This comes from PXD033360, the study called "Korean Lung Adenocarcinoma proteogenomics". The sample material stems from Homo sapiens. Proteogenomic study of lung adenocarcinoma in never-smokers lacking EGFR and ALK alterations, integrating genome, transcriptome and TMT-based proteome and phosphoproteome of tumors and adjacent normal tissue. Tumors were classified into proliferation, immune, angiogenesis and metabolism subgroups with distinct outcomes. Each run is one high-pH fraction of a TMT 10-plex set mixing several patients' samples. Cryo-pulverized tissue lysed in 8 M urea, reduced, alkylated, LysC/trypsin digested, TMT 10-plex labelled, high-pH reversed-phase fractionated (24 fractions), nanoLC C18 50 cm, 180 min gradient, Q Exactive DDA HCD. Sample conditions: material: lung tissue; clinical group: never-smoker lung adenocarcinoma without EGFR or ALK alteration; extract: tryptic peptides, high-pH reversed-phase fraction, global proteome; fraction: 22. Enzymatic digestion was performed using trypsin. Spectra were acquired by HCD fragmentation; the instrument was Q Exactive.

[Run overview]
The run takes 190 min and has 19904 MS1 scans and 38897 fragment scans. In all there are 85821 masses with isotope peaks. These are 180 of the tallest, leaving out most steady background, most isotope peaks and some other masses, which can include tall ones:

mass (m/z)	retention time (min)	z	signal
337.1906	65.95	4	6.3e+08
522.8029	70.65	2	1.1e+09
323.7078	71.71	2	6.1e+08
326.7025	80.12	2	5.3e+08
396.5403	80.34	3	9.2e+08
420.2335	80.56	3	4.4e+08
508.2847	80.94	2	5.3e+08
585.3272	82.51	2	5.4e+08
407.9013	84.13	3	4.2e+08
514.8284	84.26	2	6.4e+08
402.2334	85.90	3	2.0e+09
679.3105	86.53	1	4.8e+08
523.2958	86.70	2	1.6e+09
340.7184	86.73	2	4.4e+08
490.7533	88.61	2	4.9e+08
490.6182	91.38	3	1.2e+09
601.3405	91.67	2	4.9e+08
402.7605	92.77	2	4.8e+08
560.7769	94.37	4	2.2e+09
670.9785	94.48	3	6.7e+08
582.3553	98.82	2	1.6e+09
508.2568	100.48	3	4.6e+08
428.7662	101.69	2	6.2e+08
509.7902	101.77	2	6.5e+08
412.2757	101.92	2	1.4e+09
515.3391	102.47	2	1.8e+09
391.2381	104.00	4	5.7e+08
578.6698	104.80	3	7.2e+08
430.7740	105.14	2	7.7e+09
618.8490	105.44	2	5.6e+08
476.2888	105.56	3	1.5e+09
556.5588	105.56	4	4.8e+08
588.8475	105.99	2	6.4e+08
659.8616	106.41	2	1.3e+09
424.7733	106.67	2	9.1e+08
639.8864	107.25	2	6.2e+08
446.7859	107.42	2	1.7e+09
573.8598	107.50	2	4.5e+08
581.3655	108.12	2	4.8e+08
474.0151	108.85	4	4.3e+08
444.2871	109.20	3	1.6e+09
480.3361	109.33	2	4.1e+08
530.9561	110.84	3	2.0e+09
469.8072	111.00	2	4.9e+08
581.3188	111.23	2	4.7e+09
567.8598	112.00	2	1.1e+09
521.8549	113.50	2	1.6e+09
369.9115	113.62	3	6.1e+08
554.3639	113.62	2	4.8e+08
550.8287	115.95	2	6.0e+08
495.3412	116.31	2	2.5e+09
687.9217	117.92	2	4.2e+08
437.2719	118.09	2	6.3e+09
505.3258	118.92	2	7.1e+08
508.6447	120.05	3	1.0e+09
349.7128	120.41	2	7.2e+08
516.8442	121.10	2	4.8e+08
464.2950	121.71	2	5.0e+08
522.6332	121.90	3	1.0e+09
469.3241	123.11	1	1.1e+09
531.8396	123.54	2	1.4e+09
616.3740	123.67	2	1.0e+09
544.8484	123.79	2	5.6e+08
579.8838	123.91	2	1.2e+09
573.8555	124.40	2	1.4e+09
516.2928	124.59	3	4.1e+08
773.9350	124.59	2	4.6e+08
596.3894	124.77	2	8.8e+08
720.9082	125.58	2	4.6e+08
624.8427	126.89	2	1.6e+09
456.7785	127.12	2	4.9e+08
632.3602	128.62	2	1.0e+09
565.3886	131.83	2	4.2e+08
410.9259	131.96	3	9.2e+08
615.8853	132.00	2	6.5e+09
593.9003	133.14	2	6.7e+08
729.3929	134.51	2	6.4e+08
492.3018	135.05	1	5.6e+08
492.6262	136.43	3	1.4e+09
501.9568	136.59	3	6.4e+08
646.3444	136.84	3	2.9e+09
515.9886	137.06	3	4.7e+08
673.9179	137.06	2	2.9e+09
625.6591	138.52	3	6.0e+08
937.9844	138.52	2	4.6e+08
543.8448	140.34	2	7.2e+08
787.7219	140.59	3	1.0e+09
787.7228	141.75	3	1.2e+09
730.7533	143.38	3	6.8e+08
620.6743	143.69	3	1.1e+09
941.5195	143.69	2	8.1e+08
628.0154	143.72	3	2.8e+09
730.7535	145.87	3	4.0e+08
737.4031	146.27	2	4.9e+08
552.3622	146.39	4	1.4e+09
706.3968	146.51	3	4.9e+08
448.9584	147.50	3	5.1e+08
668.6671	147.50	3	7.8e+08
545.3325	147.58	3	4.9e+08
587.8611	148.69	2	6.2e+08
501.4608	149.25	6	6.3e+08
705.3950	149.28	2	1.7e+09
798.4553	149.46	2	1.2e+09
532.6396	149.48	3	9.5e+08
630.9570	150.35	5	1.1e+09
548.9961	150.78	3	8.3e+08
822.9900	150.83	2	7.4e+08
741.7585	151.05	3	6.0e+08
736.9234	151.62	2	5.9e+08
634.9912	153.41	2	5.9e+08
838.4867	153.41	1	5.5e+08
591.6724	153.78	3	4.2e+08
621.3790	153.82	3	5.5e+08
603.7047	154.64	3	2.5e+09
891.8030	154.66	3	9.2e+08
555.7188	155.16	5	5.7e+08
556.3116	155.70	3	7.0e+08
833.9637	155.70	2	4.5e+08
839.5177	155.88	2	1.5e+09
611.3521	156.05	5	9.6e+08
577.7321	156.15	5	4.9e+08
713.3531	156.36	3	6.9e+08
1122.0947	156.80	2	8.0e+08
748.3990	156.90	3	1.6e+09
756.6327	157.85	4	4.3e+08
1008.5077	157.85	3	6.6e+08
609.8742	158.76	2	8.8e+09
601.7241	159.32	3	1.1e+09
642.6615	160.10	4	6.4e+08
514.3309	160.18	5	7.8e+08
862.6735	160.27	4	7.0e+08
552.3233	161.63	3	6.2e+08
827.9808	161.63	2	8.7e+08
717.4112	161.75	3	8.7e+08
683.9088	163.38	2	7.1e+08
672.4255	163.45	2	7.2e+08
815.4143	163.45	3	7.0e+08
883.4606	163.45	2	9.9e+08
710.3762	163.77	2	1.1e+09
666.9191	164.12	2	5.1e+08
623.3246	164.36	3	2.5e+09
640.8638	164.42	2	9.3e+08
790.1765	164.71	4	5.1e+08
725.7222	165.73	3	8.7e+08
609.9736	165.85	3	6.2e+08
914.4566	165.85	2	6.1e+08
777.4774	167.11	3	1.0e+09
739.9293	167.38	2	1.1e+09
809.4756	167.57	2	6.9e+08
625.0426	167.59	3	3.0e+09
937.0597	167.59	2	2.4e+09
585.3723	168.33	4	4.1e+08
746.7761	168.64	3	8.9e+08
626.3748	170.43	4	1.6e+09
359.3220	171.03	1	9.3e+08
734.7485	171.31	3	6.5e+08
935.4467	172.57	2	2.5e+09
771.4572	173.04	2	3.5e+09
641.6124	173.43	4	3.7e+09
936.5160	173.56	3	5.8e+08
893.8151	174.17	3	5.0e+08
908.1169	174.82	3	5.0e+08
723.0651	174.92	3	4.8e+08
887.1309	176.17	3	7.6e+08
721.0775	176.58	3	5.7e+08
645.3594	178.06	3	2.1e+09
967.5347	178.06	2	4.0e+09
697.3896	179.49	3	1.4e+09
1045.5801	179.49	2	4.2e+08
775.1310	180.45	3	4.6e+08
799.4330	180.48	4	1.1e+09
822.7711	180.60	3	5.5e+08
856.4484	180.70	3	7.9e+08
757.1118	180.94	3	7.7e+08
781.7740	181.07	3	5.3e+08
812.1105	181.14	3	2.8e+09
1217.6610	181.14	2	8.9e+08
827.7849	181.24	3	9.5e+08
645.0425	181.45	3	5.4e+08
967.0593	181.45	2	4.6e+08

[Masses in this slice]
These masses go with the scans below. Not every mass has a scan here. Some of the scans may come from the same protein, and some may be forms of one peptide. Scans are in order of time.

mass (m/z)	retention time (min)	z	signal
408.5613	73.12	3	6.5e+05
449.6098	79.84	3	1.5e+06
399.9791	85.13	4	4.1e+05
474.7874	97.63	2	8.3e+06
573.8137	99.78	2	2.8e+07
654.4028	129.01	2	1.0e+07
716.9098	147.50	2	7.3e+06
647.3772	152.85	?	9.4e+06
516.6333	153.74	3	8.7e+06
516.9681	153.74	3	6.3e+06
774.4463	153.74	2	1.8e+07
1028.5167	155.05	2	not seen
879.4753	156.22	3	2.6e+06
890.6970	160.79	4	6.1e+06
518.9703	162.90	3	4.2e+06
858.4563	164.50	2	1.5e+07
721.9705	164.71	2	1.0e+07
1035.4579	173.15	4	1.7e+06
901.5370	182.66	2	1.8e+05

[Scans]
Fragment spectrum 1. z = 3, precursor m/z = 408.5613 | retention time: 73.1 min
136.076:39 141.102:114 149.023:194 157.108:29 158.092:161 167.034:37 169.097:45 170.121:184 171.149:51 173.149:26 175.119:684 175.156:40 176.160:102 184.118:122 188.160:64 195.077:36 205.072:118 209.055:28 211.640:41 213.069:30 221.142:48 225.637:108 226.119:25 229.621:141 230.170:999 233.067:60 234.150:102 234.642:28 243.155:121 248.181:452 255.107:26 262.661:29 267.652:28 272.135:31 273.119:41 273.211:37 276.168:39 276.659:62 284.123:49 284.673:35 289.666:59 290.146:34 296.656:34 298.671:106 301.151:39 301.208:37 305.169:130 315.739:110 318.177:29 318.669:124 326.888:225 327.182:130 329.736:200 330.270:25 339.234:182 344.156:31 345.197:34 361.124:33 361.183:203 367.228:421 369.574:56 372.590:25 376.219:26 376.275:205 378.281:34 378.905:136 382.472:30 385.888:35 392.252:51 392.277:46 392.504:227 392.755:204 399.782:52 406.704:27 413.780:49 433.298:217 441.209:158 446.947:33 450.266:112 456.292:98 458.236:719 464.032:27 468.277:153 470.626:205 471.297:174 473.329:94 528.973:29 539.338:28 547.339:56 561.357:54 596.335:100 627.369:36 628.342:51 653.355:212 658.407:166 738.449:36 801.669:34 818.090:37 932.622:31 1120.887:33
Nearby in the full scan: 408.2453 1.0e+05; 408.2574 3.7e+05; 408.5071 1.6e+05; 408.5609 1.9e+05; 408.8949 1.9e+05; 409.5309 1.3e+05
Sequence: (+229.16)-HTQGLPADR (confidence 0.99)
Annotation:
mz,ion
157.108,y1-H2O
158.092,y1-NH3
175.119,y1
184.118,b1(2+)
225.637,b2-H2O(2+)
229.621,y4(2+)
230.170,whole tag
234.642,b2(2+)
272.135,y2-H2O
273.119,y2-NH3
284.123,internal PAD
289.666,b3-H2O(2+)
290.146,y2
298.671,b3(2+)
318.177,b4-H2O(2+)
318.669,b4-NH3(2+)
327.182,b4(2+)
339.234,a1
344.156,y3-NH3
361.183,y3
367.228,b1
441.209,y4-NH3
450.266,b2-H2O
458.236,y4
468.277,b2
596.335,b3
628.342,y6
653.355,b4

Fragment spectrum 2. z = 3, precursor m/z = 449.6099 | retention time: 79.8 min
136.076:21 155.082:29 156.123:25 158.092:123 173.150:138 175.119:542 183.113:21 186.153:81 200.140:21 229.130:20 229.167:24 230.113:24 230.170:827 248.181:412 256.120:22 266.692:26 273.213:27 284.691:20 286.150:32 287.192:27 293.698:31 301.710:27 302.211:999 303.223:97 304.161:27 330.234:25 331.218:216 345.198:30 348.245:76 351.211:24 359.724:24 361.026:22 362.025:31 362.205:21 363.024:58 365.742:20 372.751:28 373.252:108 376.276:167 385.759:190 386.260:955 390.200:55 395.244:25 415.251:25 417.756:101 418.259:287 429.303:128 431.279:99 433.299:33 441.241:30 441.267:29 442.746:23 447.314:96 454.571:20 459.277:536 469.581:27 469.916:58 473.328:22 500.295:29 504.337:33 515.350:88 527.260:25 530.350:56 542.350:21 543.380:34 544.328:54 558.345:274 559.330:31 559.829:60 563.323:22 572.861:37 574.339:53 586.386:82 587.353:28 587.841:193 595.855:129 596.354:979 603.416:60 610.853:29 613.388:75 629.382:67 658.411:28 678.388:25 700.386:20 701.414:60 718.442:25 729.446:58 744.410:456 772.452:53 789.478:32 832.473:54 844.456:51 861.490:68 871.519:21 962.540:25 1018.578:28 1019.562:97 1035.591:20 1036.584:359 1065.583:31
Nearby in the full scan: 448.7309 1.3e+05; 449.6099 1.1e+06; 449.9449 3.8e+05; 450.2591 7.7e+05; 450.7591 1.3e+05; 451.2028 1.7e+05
Sequence: (+229.16)-TQVADAK(+229.16)R (confidence 0.99)
Annotation:
mz,ion
158.092,y1-NH3
175.119,y1
230.170,whole tag
266.692,y2(2+)
293.698,y3-NH3(2+)
302.211,y3(2+)
303.223,a1
331.218,b1
351.211,y4-NH3(2+)
359.724,y4(2+)
395.244,y5(2+)
431.279,a2
441.267,b2-H2O
459.277,b2
500.295,y7-NH3(2+)
515.350,y2-NH3
530.350,a3
544.328,internal DAK(+229.16)
558.345,b3
586.386,y3-NH3
603.416,y3
629.382,b4
701.414,y4-NH3
718.442,y4
744.410,b5
772.452,y5-NH3
789.478,y5
871.519,y6-NH3

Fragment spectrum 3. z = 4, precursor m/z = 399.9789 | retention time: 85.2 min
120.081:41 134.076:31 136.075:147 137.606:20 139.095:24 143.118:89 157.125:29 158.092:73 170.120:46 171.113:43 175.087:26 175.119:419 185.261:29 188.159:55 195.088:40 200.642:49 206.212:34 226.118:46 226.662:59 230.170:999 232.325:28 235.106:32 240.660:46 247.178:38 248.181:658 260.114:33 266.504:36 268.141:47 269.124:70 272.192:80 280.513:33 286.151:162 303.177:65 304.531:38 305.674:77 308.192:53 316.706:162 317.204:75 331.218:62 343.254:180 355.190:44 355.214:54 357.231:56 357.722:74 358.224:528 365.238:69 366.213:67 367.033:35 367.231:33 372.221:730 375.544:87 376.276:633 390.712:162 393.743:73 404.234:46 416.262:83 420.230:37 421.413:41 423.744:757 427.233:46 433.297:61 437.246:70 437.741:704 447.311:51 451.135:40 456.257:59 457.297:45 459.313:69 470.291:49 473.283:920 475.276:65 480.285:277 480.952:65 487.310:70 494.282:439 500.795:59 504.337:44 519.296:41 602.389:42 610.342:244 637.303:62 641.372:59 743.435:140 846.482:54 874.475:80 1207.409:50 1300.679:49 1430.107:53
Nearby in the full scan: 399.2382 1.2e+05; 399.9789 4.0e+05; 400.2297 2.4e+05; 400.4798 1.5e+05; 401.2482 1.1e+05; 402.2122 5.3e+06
Sequence: (+229.16)-RTQQMLHGLQR (confidence 0.95)
Annotation:
mz,ion
158.092,y1-NH3
175.119,y1
230.170,whole tag
286.151,y2-NH3
303.177,y2
305.674,y5(2+)
308.192,b3(2+)
372.221,b4(2+)
375.544,b7(3+)
416.262,y3
437.741,b5(2+)
456.257,y4-NH3
470.291,b2-NH3
473.283,y4
494.282,b6(2+)
610.342,y5
743.435,b4
846.482,a5
874.475,b5

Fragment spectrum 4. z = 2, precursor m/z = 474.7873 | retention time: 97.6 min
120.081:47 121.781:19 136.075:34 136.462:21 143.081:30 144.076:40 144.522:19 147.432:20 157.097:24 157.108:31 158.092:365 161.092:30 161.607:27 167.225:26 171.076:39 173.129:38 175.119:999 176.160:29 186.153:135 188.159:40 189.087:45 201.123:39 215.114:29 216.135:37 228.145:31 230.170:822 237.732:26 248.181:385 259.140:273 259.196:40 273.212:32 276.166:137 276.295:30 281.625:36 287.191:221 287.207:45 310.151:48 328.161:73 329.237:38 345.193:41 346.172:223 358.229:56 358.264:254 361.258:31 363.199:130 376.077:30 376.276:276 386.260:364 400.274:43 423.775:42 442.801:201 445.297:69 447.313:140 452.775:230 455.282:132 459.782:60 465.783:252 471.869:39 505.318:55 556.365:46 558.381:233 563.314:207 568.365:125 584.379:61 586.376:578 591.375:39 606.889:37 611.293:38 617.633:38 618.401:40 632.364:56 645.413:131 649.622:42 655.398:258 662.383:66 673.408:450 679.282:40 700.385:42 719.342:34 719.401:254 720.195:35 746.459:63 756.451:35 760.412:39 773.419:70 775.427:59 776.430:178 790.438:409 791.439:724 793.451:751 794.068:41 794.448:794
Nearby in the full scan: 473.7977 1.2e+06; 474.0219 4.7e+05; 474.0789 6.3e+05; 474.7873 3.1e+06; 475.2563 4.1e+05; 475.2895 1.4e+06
Sequence: (+229.16)-GVSLSTR (confidence 0.90)
Annotation:
mz,ion
157.108,y1-H2O
158.092,y1-NH3
175.119,y1
230.170,whole tag
259.140,y2-NH3
259.196,a1
276.166,y2
287.191,b1
346.172,y3-NH3
358.264,a2
363.199,y3
386.260,b2
445.297,a3
455.282,b3-H2O
465.783,parent-H2O(2+)
558.381,a4
563.314,y5
568.365,b4-H2O
586.376,b4
645.413,a5
655.398,b5-H2O
662.383,y6
673.408,b5
756.451,b6-H2O

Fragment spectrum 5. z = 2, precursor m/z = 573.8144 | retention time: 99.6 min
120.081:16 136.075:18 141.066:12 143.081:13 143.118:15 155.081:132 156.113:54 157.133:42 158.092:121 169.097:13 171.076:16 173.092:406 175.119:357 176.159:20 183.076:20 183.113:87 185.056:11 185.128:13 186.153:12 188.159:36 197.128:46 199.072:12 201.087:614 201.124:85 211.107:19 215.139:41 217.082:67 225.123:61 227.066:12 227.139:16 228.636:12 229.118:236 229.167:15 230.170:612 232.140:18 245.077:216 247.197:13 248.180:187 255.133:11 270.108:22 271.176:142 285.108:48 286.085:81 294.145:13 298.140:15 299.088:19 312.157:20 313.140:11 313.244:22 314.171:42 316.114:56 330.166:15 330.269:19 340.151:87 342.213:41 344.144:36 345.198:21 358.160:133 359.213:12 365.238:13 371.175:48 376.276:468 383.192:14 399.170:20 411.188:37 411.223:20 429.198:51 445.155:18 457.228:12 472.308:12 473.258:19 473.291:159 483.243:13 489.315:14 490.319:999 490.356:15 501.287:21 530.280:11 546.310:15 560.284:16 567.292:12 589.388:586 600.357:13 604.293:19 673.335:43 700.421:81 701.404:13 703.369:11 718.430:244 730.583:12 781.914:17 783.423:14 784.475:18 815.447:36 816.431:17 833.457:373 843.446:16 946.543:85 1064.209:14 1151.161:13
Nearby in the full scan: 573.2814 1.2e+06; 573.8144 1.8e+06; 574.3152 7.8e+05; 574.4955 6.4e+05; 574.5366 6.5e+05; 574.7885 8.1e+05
Sequence: AELDEVNK(+229.16) (confidence 0.99)
Annotation:
mz,ion
173.092,a2
183.076,b2-H2O
201.087,b2
201.124,internal LD-CO
217.082,internal DE-CO
227.066,internal DE-H2O
229.118,internal LD
230.170,whole tag
245.077,internal DE
314.171,b3
340.151,internal ELD-H2O
344.144,internal DEV
358.160,internal ELD
376.276,y1
411.188,b4-H2O
429.198,b4
457.228,internal LDEV
472.308,y2-H2O
473.291,y2-NH3
490.319,y2
589.388,y3
700.421,y4-H2O
701.404,y4-NH3
718.430,y4
815.447,y5-H2O
816.431,y5-NH3
833.457,y5
946.543,y6

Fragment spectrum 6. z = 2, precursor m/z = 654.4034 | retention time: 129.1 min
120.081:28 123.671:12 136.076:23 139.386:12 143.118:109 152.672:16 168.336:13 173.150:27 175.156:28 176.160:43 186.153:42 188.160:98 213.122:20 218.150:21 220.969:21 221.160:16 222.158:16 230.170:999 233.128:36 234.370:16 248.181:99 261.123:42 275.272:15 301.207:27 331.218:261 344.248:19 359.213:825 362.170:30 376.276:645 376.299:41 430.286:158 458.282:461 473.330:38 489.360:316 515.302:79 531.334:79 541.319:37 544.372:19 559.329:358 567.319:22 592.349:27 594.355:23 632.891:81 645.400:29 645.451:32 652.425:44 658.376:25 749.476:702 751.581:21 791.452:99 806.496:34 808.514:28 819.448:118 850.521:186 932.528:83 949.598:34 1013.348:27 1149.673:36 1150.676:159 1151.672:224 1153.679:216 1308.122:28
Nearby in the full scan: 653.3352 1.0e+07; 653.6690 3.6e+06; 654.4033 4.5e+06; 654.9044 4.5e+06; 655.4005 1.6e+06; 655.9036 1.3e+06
Sequence: (+229.16)-EVTPYIK(+229.16) (confidence 0.99)
Annotation:
mz,ion
136.076,immonium Y
230.170,whole tag
233.128,internal PY-CO
261.123,internal PY
331.218,a1
359.213,b1
362.170,internal TPY
376.276,y1
430.286,a2
458.282,b2
489.360,y2
531.334,a3
541.319,b3-H2O
559.329,b3
645.400,parent-H2O(2+)
652.425,y3
749.476,y4
791.452,a5
819.448,b5
850.521,y5
932.528,b6
949.598,y6

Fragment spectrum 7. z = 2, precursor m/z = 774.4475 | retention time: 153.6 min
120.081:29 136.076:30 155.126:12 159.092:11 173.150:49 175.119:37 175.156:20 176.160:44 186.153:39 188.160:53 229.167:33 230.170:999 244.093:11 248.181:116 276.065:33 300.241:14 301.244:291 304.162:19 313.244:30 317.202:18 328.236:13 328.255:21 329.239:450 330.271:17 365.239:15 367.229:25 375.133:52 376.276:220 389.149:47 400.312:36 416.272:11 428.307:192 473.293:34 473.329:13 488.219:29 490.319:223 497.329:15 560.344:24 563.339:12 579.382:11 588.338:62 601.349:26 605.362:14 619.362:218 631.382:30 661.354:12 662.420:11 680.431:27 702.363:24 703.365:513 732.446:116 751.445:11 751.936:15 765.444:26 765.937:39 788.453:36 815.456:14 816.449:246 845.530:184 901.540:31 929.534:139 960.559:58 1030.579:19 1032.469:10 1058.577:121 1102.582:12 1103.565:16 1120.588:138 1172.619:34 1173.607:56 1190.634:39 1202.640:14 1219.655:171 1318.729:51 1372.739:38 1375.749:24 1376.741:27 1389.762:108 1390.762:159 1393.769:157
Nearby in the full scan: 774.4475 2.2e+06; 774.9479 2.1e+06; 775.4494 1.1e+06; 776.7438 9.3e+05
Sequence: (+229.16)-VVC(+57.02)DLIENK(+229.16) (confidence 0.99)
Annotation:
mz,ion
230.170,whole tag
244.093,internal EN
276.065,internal C(+57.02)D
301.244,a1
329.239,b1
375.133,internal VC(+57.02)D
376.276,y1
389.149,internal C(+57.02)DL
400.312,a2
428.307,b2
473.293,y2-NH3
488.219,internal VC(+57.02)DL
490.319,y2
560.344,a3
588.338,b3
601.349,y3-H2O
619.362,y3
703.365,b4
732.446,y4
765.444,parent-H2O(2+)
765.937,parent-NH3(2+)
788.453,a5
816.449,b5
845.530,y5
901.540,a6
929.534,b6
960.559,y6
1030.579,a7
1058.577,b7
1102.582,y7-H2O
1103.565,y7-NH3
1120.588,y7
1172.619,b8
1202.640,y8-NH3
1219.655,y8

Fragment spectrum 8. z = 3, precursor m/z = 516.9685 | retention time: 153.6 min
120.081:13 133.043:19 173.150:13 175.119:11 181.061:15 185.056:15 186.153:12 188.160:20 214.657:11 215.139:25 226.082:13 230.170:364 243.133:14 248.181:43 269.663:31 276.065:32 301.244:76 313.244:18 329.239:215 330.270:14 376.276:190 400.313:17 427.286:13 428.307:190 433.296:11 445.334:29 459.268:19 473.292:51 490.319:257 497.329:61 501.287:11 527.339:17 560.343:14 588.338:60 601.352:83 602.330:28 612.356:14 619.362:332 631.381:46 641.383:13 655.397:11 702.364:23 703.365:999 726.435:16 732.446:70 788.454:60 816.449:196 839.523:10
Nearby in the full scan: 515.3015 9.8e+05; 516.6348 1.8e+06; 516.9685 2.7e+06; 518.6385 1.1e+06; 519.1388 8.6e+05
Sequence: (+229.16)-VVC(+57.02)DLIENK(+229.16) via the M+1 peak (confidence 0.99)
Annotation:
mz,ion
133.043,immonium C(cam)
215.139,internal IE-CO
230.170,whole tag
243.133,internal IE
276.065,internal C(+57.02)D
301.244,a1
329.239,b1
376.276,y1
400.313,a2
428.307,b2
473.292,y2-NH3
490.319,y2
560.343,a3
588.338,b3
601.352,y3-H2O
602.330,y3-NH3
619.362,y3
703.365,b4
732.446,y4
788.454,a5
816.449,b5

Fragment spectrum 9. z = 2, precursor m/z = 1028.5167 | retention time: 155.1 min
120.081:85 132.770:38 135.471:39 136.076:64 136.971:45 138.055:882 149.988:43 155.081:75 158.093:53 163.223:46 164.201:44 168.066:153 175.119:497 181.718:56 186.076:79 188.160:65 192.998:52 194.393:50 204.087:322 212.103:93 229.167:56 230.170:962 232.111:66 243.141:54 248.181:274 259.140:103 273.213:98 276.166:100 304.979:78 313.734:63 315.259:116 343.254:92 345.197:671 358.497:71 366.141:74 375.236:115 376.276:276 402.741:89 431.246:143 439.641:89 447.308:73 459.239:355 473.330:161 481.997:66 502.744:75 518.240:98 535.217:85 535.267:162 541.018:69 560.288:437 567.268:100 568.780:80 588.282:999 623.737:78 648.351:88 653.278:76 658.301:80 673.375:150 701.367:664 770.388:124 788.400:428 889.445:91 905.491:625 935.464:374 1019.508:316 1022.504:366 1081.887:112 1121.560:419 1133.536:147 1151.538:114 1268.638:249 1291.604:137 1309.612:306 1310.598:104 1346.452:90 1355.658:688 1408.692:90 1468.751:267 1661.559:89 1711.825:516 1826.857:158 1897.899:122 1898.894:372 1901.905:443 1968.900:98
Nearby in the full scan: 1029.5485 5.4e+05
Sequence: (+229.16)-DNELSFSEGTVIC(+57.02)VTR (confidence 0.99)
Annotation:
mz,ion
120.081,immonium F
158.093,y1-NH3
175.119,y1
230.170,whole tag
259.140,y2-NH3
276.166,y2
345.197,b1
375.236,y3
431.246,a2
459.239,b2
518.240,y4-NH3
535.267,y4
560.288,a3
588.282,b3
648.351,y5
673.375,a4
701.367,b4
770.388,b5-H2O
788.400,b5
905.491,y8
935.464,b6
1019.508,parent-H2O(2+)
1022.504,b7
1121.560,y10
1133.536,b8-H2O
1151.538,b8
1268.638,y11
1291.604,b10-H2O
1309.612,b10
1355.658,y12
1408.692,b11
1468.751,y13
1711.825,y15

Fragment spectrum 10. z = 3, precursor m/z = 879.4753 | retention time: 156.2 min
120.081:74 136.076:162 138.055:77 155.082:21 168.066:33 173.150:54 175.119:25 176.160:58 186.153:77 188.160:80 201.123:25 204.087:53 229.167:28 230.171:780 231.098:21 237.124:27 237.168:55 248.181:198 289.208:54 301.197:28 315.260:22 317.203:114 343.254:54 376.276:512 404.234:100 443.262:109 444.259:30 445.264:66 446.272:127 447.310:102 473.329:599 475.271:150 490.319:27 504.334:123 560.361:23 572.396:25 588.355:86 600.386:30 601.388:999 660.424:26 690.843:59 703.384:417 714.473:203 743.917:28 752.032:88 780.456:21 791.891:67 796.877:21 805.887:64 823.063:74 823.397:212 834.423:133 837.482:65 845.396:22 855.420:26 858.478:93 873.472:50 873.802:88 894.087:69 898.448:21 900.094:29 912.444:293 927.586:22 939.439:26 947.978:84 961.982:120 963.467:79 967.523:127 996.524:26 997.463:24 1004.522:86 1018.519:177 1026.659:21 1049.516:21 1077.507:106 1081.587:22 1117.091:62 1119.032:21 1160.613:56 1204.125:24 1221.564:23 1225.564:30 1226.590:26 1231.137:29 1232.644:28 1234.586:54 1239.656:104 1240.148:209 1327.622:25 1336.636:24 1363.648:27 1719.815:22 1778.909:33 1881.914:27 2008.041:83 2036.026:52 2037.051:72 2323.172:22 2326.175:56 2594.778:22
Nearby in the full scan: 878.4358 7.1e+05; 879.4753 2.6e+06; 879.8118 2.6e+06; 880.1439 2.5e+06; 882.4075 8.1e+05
Sequence: (+229.16)-SSALDMENFRTEVNVLPGAK(+229.16) (confidence 0.99)
Annotation:
mz,ion
120.081,immonium F
155.082,internal PG
230.171,whole tag
231.098,internal TE
289.208,a1
301.197,y4(2+)
317.203,b1
376.276,y1
404.234,b2
447.310,y2
475.271,b3
504.334,y3
560.361,a4
588.355,b4
601.388,y4
690.843,b10(2+)
703.384,b5
714.473,y5
780.456,y12(2+)
796.877,b12-H2O(2+)
805.887,b12(2+)
834.423,b6
837.482,y13(2+)
855.420,b13(2+)
873.472,parent-H2O(3+)
873.802,parent-NH3(3+)
912.444,b14(2+)
927.586,y7
961.982,b15(2+)
963.467,b7
967.523,y15(2+)
1018.519,b16(2+)
1026.659,y8
1049.516,a8
1077.507,b8
1081.587,y17(2+)
1117.091,y18(2+)
1160.613,y19(2+)
1363.648,b10-NH3
2008.041,a16
2036.026,b16

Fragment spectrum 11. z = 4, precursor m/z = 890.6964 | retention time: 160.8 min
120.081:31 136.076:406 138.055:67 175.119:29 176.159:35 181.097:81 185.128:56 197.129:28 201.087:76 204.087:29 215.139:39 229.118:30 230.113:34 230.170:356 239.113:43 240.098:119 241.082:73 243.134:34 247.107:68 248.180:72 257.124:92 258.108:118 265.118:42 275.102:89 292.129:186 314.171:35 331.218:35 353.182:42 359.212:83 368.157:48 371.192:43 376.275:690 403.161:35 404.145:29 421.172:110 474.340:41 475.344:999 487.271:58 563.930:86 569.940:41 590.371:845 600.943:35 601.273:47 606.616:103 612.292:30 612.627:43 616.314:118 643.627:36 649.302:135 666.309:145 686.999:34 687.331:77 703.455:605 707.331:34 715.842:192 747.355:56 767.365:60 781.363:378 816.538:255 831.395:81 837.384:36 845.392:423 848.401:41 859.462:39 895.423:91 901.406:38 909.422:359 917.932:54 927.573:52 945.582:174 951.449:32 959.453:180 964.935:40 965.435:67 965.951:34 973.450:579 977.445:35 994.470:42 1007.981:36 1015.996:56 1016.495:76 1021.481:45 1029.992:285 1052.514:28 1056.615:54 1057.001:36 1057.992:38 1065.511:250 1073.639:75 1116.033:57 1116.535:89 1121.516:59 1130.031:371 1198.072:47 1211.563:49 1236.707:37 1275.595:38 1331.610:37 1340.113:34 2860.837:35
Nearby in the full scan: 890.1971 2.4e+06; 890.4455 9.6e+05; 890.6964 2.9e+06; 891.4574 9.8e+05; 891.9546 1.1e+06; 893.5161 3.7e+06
Sequence: (+229.16)-EQEMTEMRDVM(+15.99)QQQLAEYQELLDVK(+229.16) via the M+1 peak (confidence 0.65); (+229.16)-EQEMTEM(+15.99)RDVMQQQLAEYQELLDVK(+229.16) via the M+1 peak (confidence 0.35)
Annotation for the first candidate:
mz,ion
136.076,immonium Y
230.170,whole tag
314.171,internal LAE
331.218,a1
353.182,internal QEL-H2O
359.212,b1
371.192,internal QEL
376.275,y1
403.161,internal EYQ-H2O
421.172,internal EYQ
475.344,y2
487.271,b2
590.371,y3
616.314,b3
703.455,y4
747.355,b4
816.538,y5
848.401,b5
927.573,y6-H2O
945.582,y6
977.445,b6
1056.615,y7-NH3
1073.639,y7
1236.707,y8

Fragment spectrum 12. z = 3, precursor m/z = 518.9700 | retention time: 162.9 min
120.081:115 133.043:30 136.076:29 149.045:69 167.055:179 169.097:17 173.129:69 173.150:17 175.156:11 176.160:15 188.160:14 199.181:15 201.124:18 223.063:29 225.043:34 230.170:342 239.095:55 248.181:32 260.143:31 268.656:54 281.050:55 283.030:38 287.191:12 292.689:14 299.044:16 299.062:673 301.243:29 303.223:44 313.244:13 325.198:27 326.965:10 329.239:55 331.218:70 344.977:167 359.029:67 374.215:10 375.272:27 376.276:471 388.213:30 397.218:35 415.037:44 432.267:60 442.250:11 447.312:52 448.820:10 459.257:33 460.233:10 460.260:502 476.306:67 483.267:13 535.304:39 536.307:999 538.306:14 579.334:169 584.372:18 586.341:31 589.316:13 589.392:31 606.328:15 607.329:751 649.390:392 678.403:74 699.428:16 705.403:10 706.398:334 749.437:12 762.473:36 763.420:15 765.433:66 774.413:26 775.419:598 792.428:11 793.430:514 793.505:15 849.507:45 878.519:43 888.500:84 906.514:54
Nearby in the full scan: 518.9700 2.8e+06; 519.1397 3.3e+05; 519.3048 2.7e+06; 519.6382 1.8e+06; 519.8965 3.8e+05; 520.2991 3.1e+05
Sequence: (+229.16)-TEFVSLLC(+57.02)K(+229.16) (confidence 0.99)
Annotation:
mz,ion
120.081,immonium F
133.043,immonium C(cam)
173.129,internal SL-CO
201.124,internal SL
230.170,whole tag
260.143,y2-NH3(2+)
268.656,y2(2+)
303.223,a1
325.198,y3(2+)
331.218,b1
376.276,y1
432.267,a2
442.250,b2-H2O
460.260,b2
536.307,y2
579.334,a3
589.316,b3-H2O
607.329,b3
649.390,y3
678.403,a4
706.398,b4
762.473,y4
765.433,a5
775.419,b5-H2O
793.430,b5
849.507,y5
878.519,a6
888.500,b6-H2O
906.514,b6

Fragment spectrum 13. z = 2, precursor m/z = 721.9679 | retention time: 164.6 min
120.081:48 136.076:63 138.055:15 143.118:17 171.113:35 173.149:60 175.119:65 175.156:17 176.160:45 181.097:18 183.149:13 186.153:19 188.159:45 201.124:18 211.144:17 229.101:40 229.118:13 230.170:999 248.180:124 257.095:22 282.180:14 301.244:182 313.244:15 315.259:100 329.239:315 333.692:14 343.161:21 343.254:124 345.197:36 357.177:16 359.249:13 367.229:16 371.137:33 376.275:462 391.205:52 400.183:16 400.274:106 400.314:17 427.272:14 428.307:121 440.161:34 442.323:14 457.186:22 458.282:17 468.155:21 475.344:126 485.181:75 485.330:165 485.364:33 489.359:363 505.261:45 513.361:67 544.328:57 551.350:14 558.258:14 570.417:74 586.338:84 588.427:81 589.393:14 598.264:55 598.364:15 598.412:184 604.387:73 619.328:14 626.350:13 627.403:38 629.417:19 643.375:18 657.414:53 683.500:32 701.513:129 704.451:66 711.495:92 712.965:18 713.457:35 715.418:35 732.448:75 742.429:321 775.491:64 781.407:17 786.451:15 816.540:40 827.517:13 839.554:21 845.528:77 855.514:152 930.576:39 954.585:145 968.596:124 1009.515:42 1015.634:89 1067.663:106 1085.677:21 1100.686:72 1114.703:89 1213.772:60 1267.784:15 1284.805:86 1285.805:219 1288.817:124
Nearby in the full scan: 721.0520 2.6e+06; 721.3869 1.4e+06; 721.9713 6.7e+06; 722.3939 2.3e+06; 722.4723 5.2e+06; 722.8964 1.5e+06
Sequence: (+229.16)-LGLNDILVK(+229.16) (confidence 0.98)
Annotation:
mz,ion
230.170,whole tag
315.259,a1
343.161,internal LND
343.254,b1
359.249,y1-NH3
376.275,y1
400.183,internal GLND
400.274,b2
475.344,y2
485.364,a3
513.361,b3
570.417,y3-H2O
588.427,y3
627.403,b4
683.500,y4-H2O
701.513,y4
712.965,parent-H2O(2+)
713.457,parent-NH3(2+)
742.429,b5
816.540,y5
827.517,a6
855.514,b6
930.576,y6
968.596,b7
1067.663,b8
1100.686,y8
Looks chimeric with: (+229.16)-VVGLIQDLK(+229.16) (2+), giving b2 428.307, b3 485.330, y2 489.359, b4 598.412, y3 604.387, b5 711.495, y4 732.448, b6 839.554, y5 845.528, b7 954.585, y7 1015.634, y8 1114.703

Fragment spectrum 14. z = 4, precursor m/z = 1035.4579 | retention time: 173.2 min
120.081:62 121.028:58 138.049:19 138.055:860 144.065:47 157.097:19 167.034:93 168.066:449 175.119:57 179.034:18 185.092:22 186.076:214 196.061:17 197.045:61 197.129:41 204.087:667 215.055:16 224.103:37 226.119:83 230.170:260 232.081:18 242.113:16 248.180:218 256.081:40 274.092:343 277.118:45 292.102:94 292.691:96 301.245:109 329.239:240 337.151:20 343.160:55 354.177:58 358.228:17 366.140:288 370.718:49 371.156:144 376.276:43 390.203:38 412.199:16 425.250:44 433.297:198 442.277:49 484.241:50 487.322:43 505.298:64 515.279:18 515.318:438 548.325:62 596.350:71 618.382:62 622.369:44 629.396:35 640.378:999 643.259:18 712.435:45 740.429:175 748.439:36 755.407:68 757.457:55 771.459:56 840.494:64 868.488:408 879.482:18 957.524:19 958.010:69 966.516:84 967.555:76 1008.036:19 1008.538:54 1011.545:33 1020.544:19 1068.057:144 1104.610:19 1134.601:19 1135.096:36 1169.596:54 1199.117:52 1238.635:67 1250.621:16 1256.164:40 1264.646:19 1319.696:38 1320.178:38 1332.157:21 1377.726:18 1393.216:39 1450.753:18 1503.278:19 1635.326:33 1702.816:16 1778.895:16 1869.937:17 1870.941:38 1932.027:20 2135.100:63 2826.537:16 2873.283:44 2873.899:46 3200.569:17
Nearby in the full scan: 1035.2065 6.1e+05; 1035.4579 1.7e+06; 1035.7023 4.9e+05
Sequence: (+229.16)-GAFISN(+2204.77)FSMTVDGK(+229.16) via the M+2 peak (confidence 0.90)
Annotation:
mz,ion
120.081,immonium F
138.055,HexNAc fragment
144.065,HexNAc fragment
168.066,HexNAc-2H2O
186.076,HexNAc-H2O
204.087,HexNAc
230.170,whole tag
274.092,NeuAc-H2O
292.102,NeuAc
358.228,b2
366.140,HexHexNAc
376.276,y1
433.297,y2
505.298,b3
548.325,y3
618.382,b4
748.439,y5
879.482,y6
966.516,b7
1068.057,Y1(2+)
1169.596,Y2(2+)
1250.621,Y3(2+)
1932.027,Y0
2135.100,Y1

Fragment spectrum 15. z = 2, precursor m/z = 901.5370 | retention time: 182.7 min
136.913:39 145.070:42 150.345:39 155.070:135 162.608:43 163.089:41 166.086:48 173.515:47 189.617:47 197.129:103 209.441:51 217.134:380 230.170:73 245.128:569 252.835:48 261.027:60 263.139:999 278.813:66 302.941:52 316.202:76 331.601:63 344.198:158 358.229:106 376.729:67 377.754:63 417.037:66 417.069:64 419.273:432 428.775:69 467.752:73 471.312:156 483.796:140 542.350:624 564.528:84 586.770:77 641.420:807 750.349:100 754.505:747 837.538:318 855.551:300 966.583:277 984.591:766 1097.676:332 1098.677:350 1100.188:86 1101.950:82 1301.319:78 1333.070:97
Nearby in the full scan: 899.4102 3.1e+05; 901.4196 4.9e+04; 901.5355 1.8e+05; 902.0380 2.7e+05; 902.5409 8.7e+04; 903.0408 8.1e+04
Sequence: (+229.16)-QLAVLTELPFVVPF (confidence 0.99)
Annotation:
mz,ion
166.086,y1
197.129,internal VP
230.170,whole tag
245.128,y2-H2O
263.139,y2
344.198,y3-H2O
358.229,b1
471.312,b2
542.350,b3
641.420,b4
754.505,b5
837.538,b6-H2O
855.551,b6
966.583,b7-H2O
984.591,b7
1097.676,b8
1098.677,b8+i

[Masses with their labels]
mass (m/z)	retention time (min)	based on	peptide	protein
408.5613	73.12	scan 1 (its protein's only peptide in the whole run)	(+229.16)-HTQGLPADR	TRIP6 (rests on one peptide)
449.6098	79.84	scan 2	(+229.16)-TQVADAK(+229.16)R	ITIH2
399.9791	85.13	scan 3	(+229.16)-RTQQMLHGLQR	RAD21
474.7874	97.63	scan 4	(+229.16)-GVSLSTR	MYO1F
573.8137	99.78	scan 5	AELDEVNK(+229.16)	LMNB2
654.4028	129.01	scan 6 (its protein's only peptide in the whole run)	(+229.16)-EVTPYIK(+229.16)	SNTB2 (rests on one peptide)
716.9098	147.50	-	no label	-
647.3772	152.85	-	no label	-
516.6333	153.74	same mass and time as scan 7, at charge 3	(+229.16)-VVC(+57.02)DLIENK(+229.16)	MYO1F
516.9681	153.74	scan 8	(+229.16)-VVC(+57.02)DLIENK(+229.16) via the M+1 peak	MYO1F
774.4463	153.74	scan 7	(+229.16)-VVC(+57.02)DLIENK(+229.16)	MYO1F
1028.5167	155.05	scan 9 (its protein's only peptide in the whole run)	(+229.16)-DNELSFSEGTVIC(+57.02)VTR	ABI3 (rests on one peptide)
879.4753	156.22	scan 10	(+229.16)-SSALDMENFRTEVNVLPGAK(+229.16)	ITIH2
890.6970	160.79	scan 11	(+229.16)-EQEMTEMRDVM(+15.99)QQQLAEYQELLDVK(+229.16) via the M+1 peak (site uncertain)	LMNB2
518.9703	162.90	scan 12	(+229.16)-TEFVSLLC(+57.02)K(+229.16)	MYO1F
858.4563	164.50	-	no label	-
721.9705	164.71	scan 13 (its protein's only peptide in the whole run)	(+229.16)-LGLNDILVK(+229.16)	STON2 (rests on one peptide)
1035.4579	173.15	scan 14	(+229.16)-GAFISN(+2204.77)FSMTVDGK(+229.16) via the M+2 peak	ITIH2
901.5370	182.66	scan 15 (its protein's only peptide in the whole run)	(+229.16)-QLAVLTELPFVVPF	UBE3C (rests on one peptide)

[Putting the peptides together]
- Scans 2, 10 and 14: 3 peptides of Inter-alpha-trypsin inhibitor heavy chain H2 (ITIH2, P19823). These scans cover residues 113-126, 157-176 and 368-375 of its 946 residues.
- Scans 4, 7, 8 and 12: 3 peptides of Unconventional myosin-If (MYO1F, O00160). These scans cover residues 443-451, 821-827 and 849-857 of its 1098 residues.
- Scans 5 and 11: 2 peptides of Lamin-B2 (LMNB2, Q03252). These scans cover residues 126-133 and 357-381 of its 620 residues.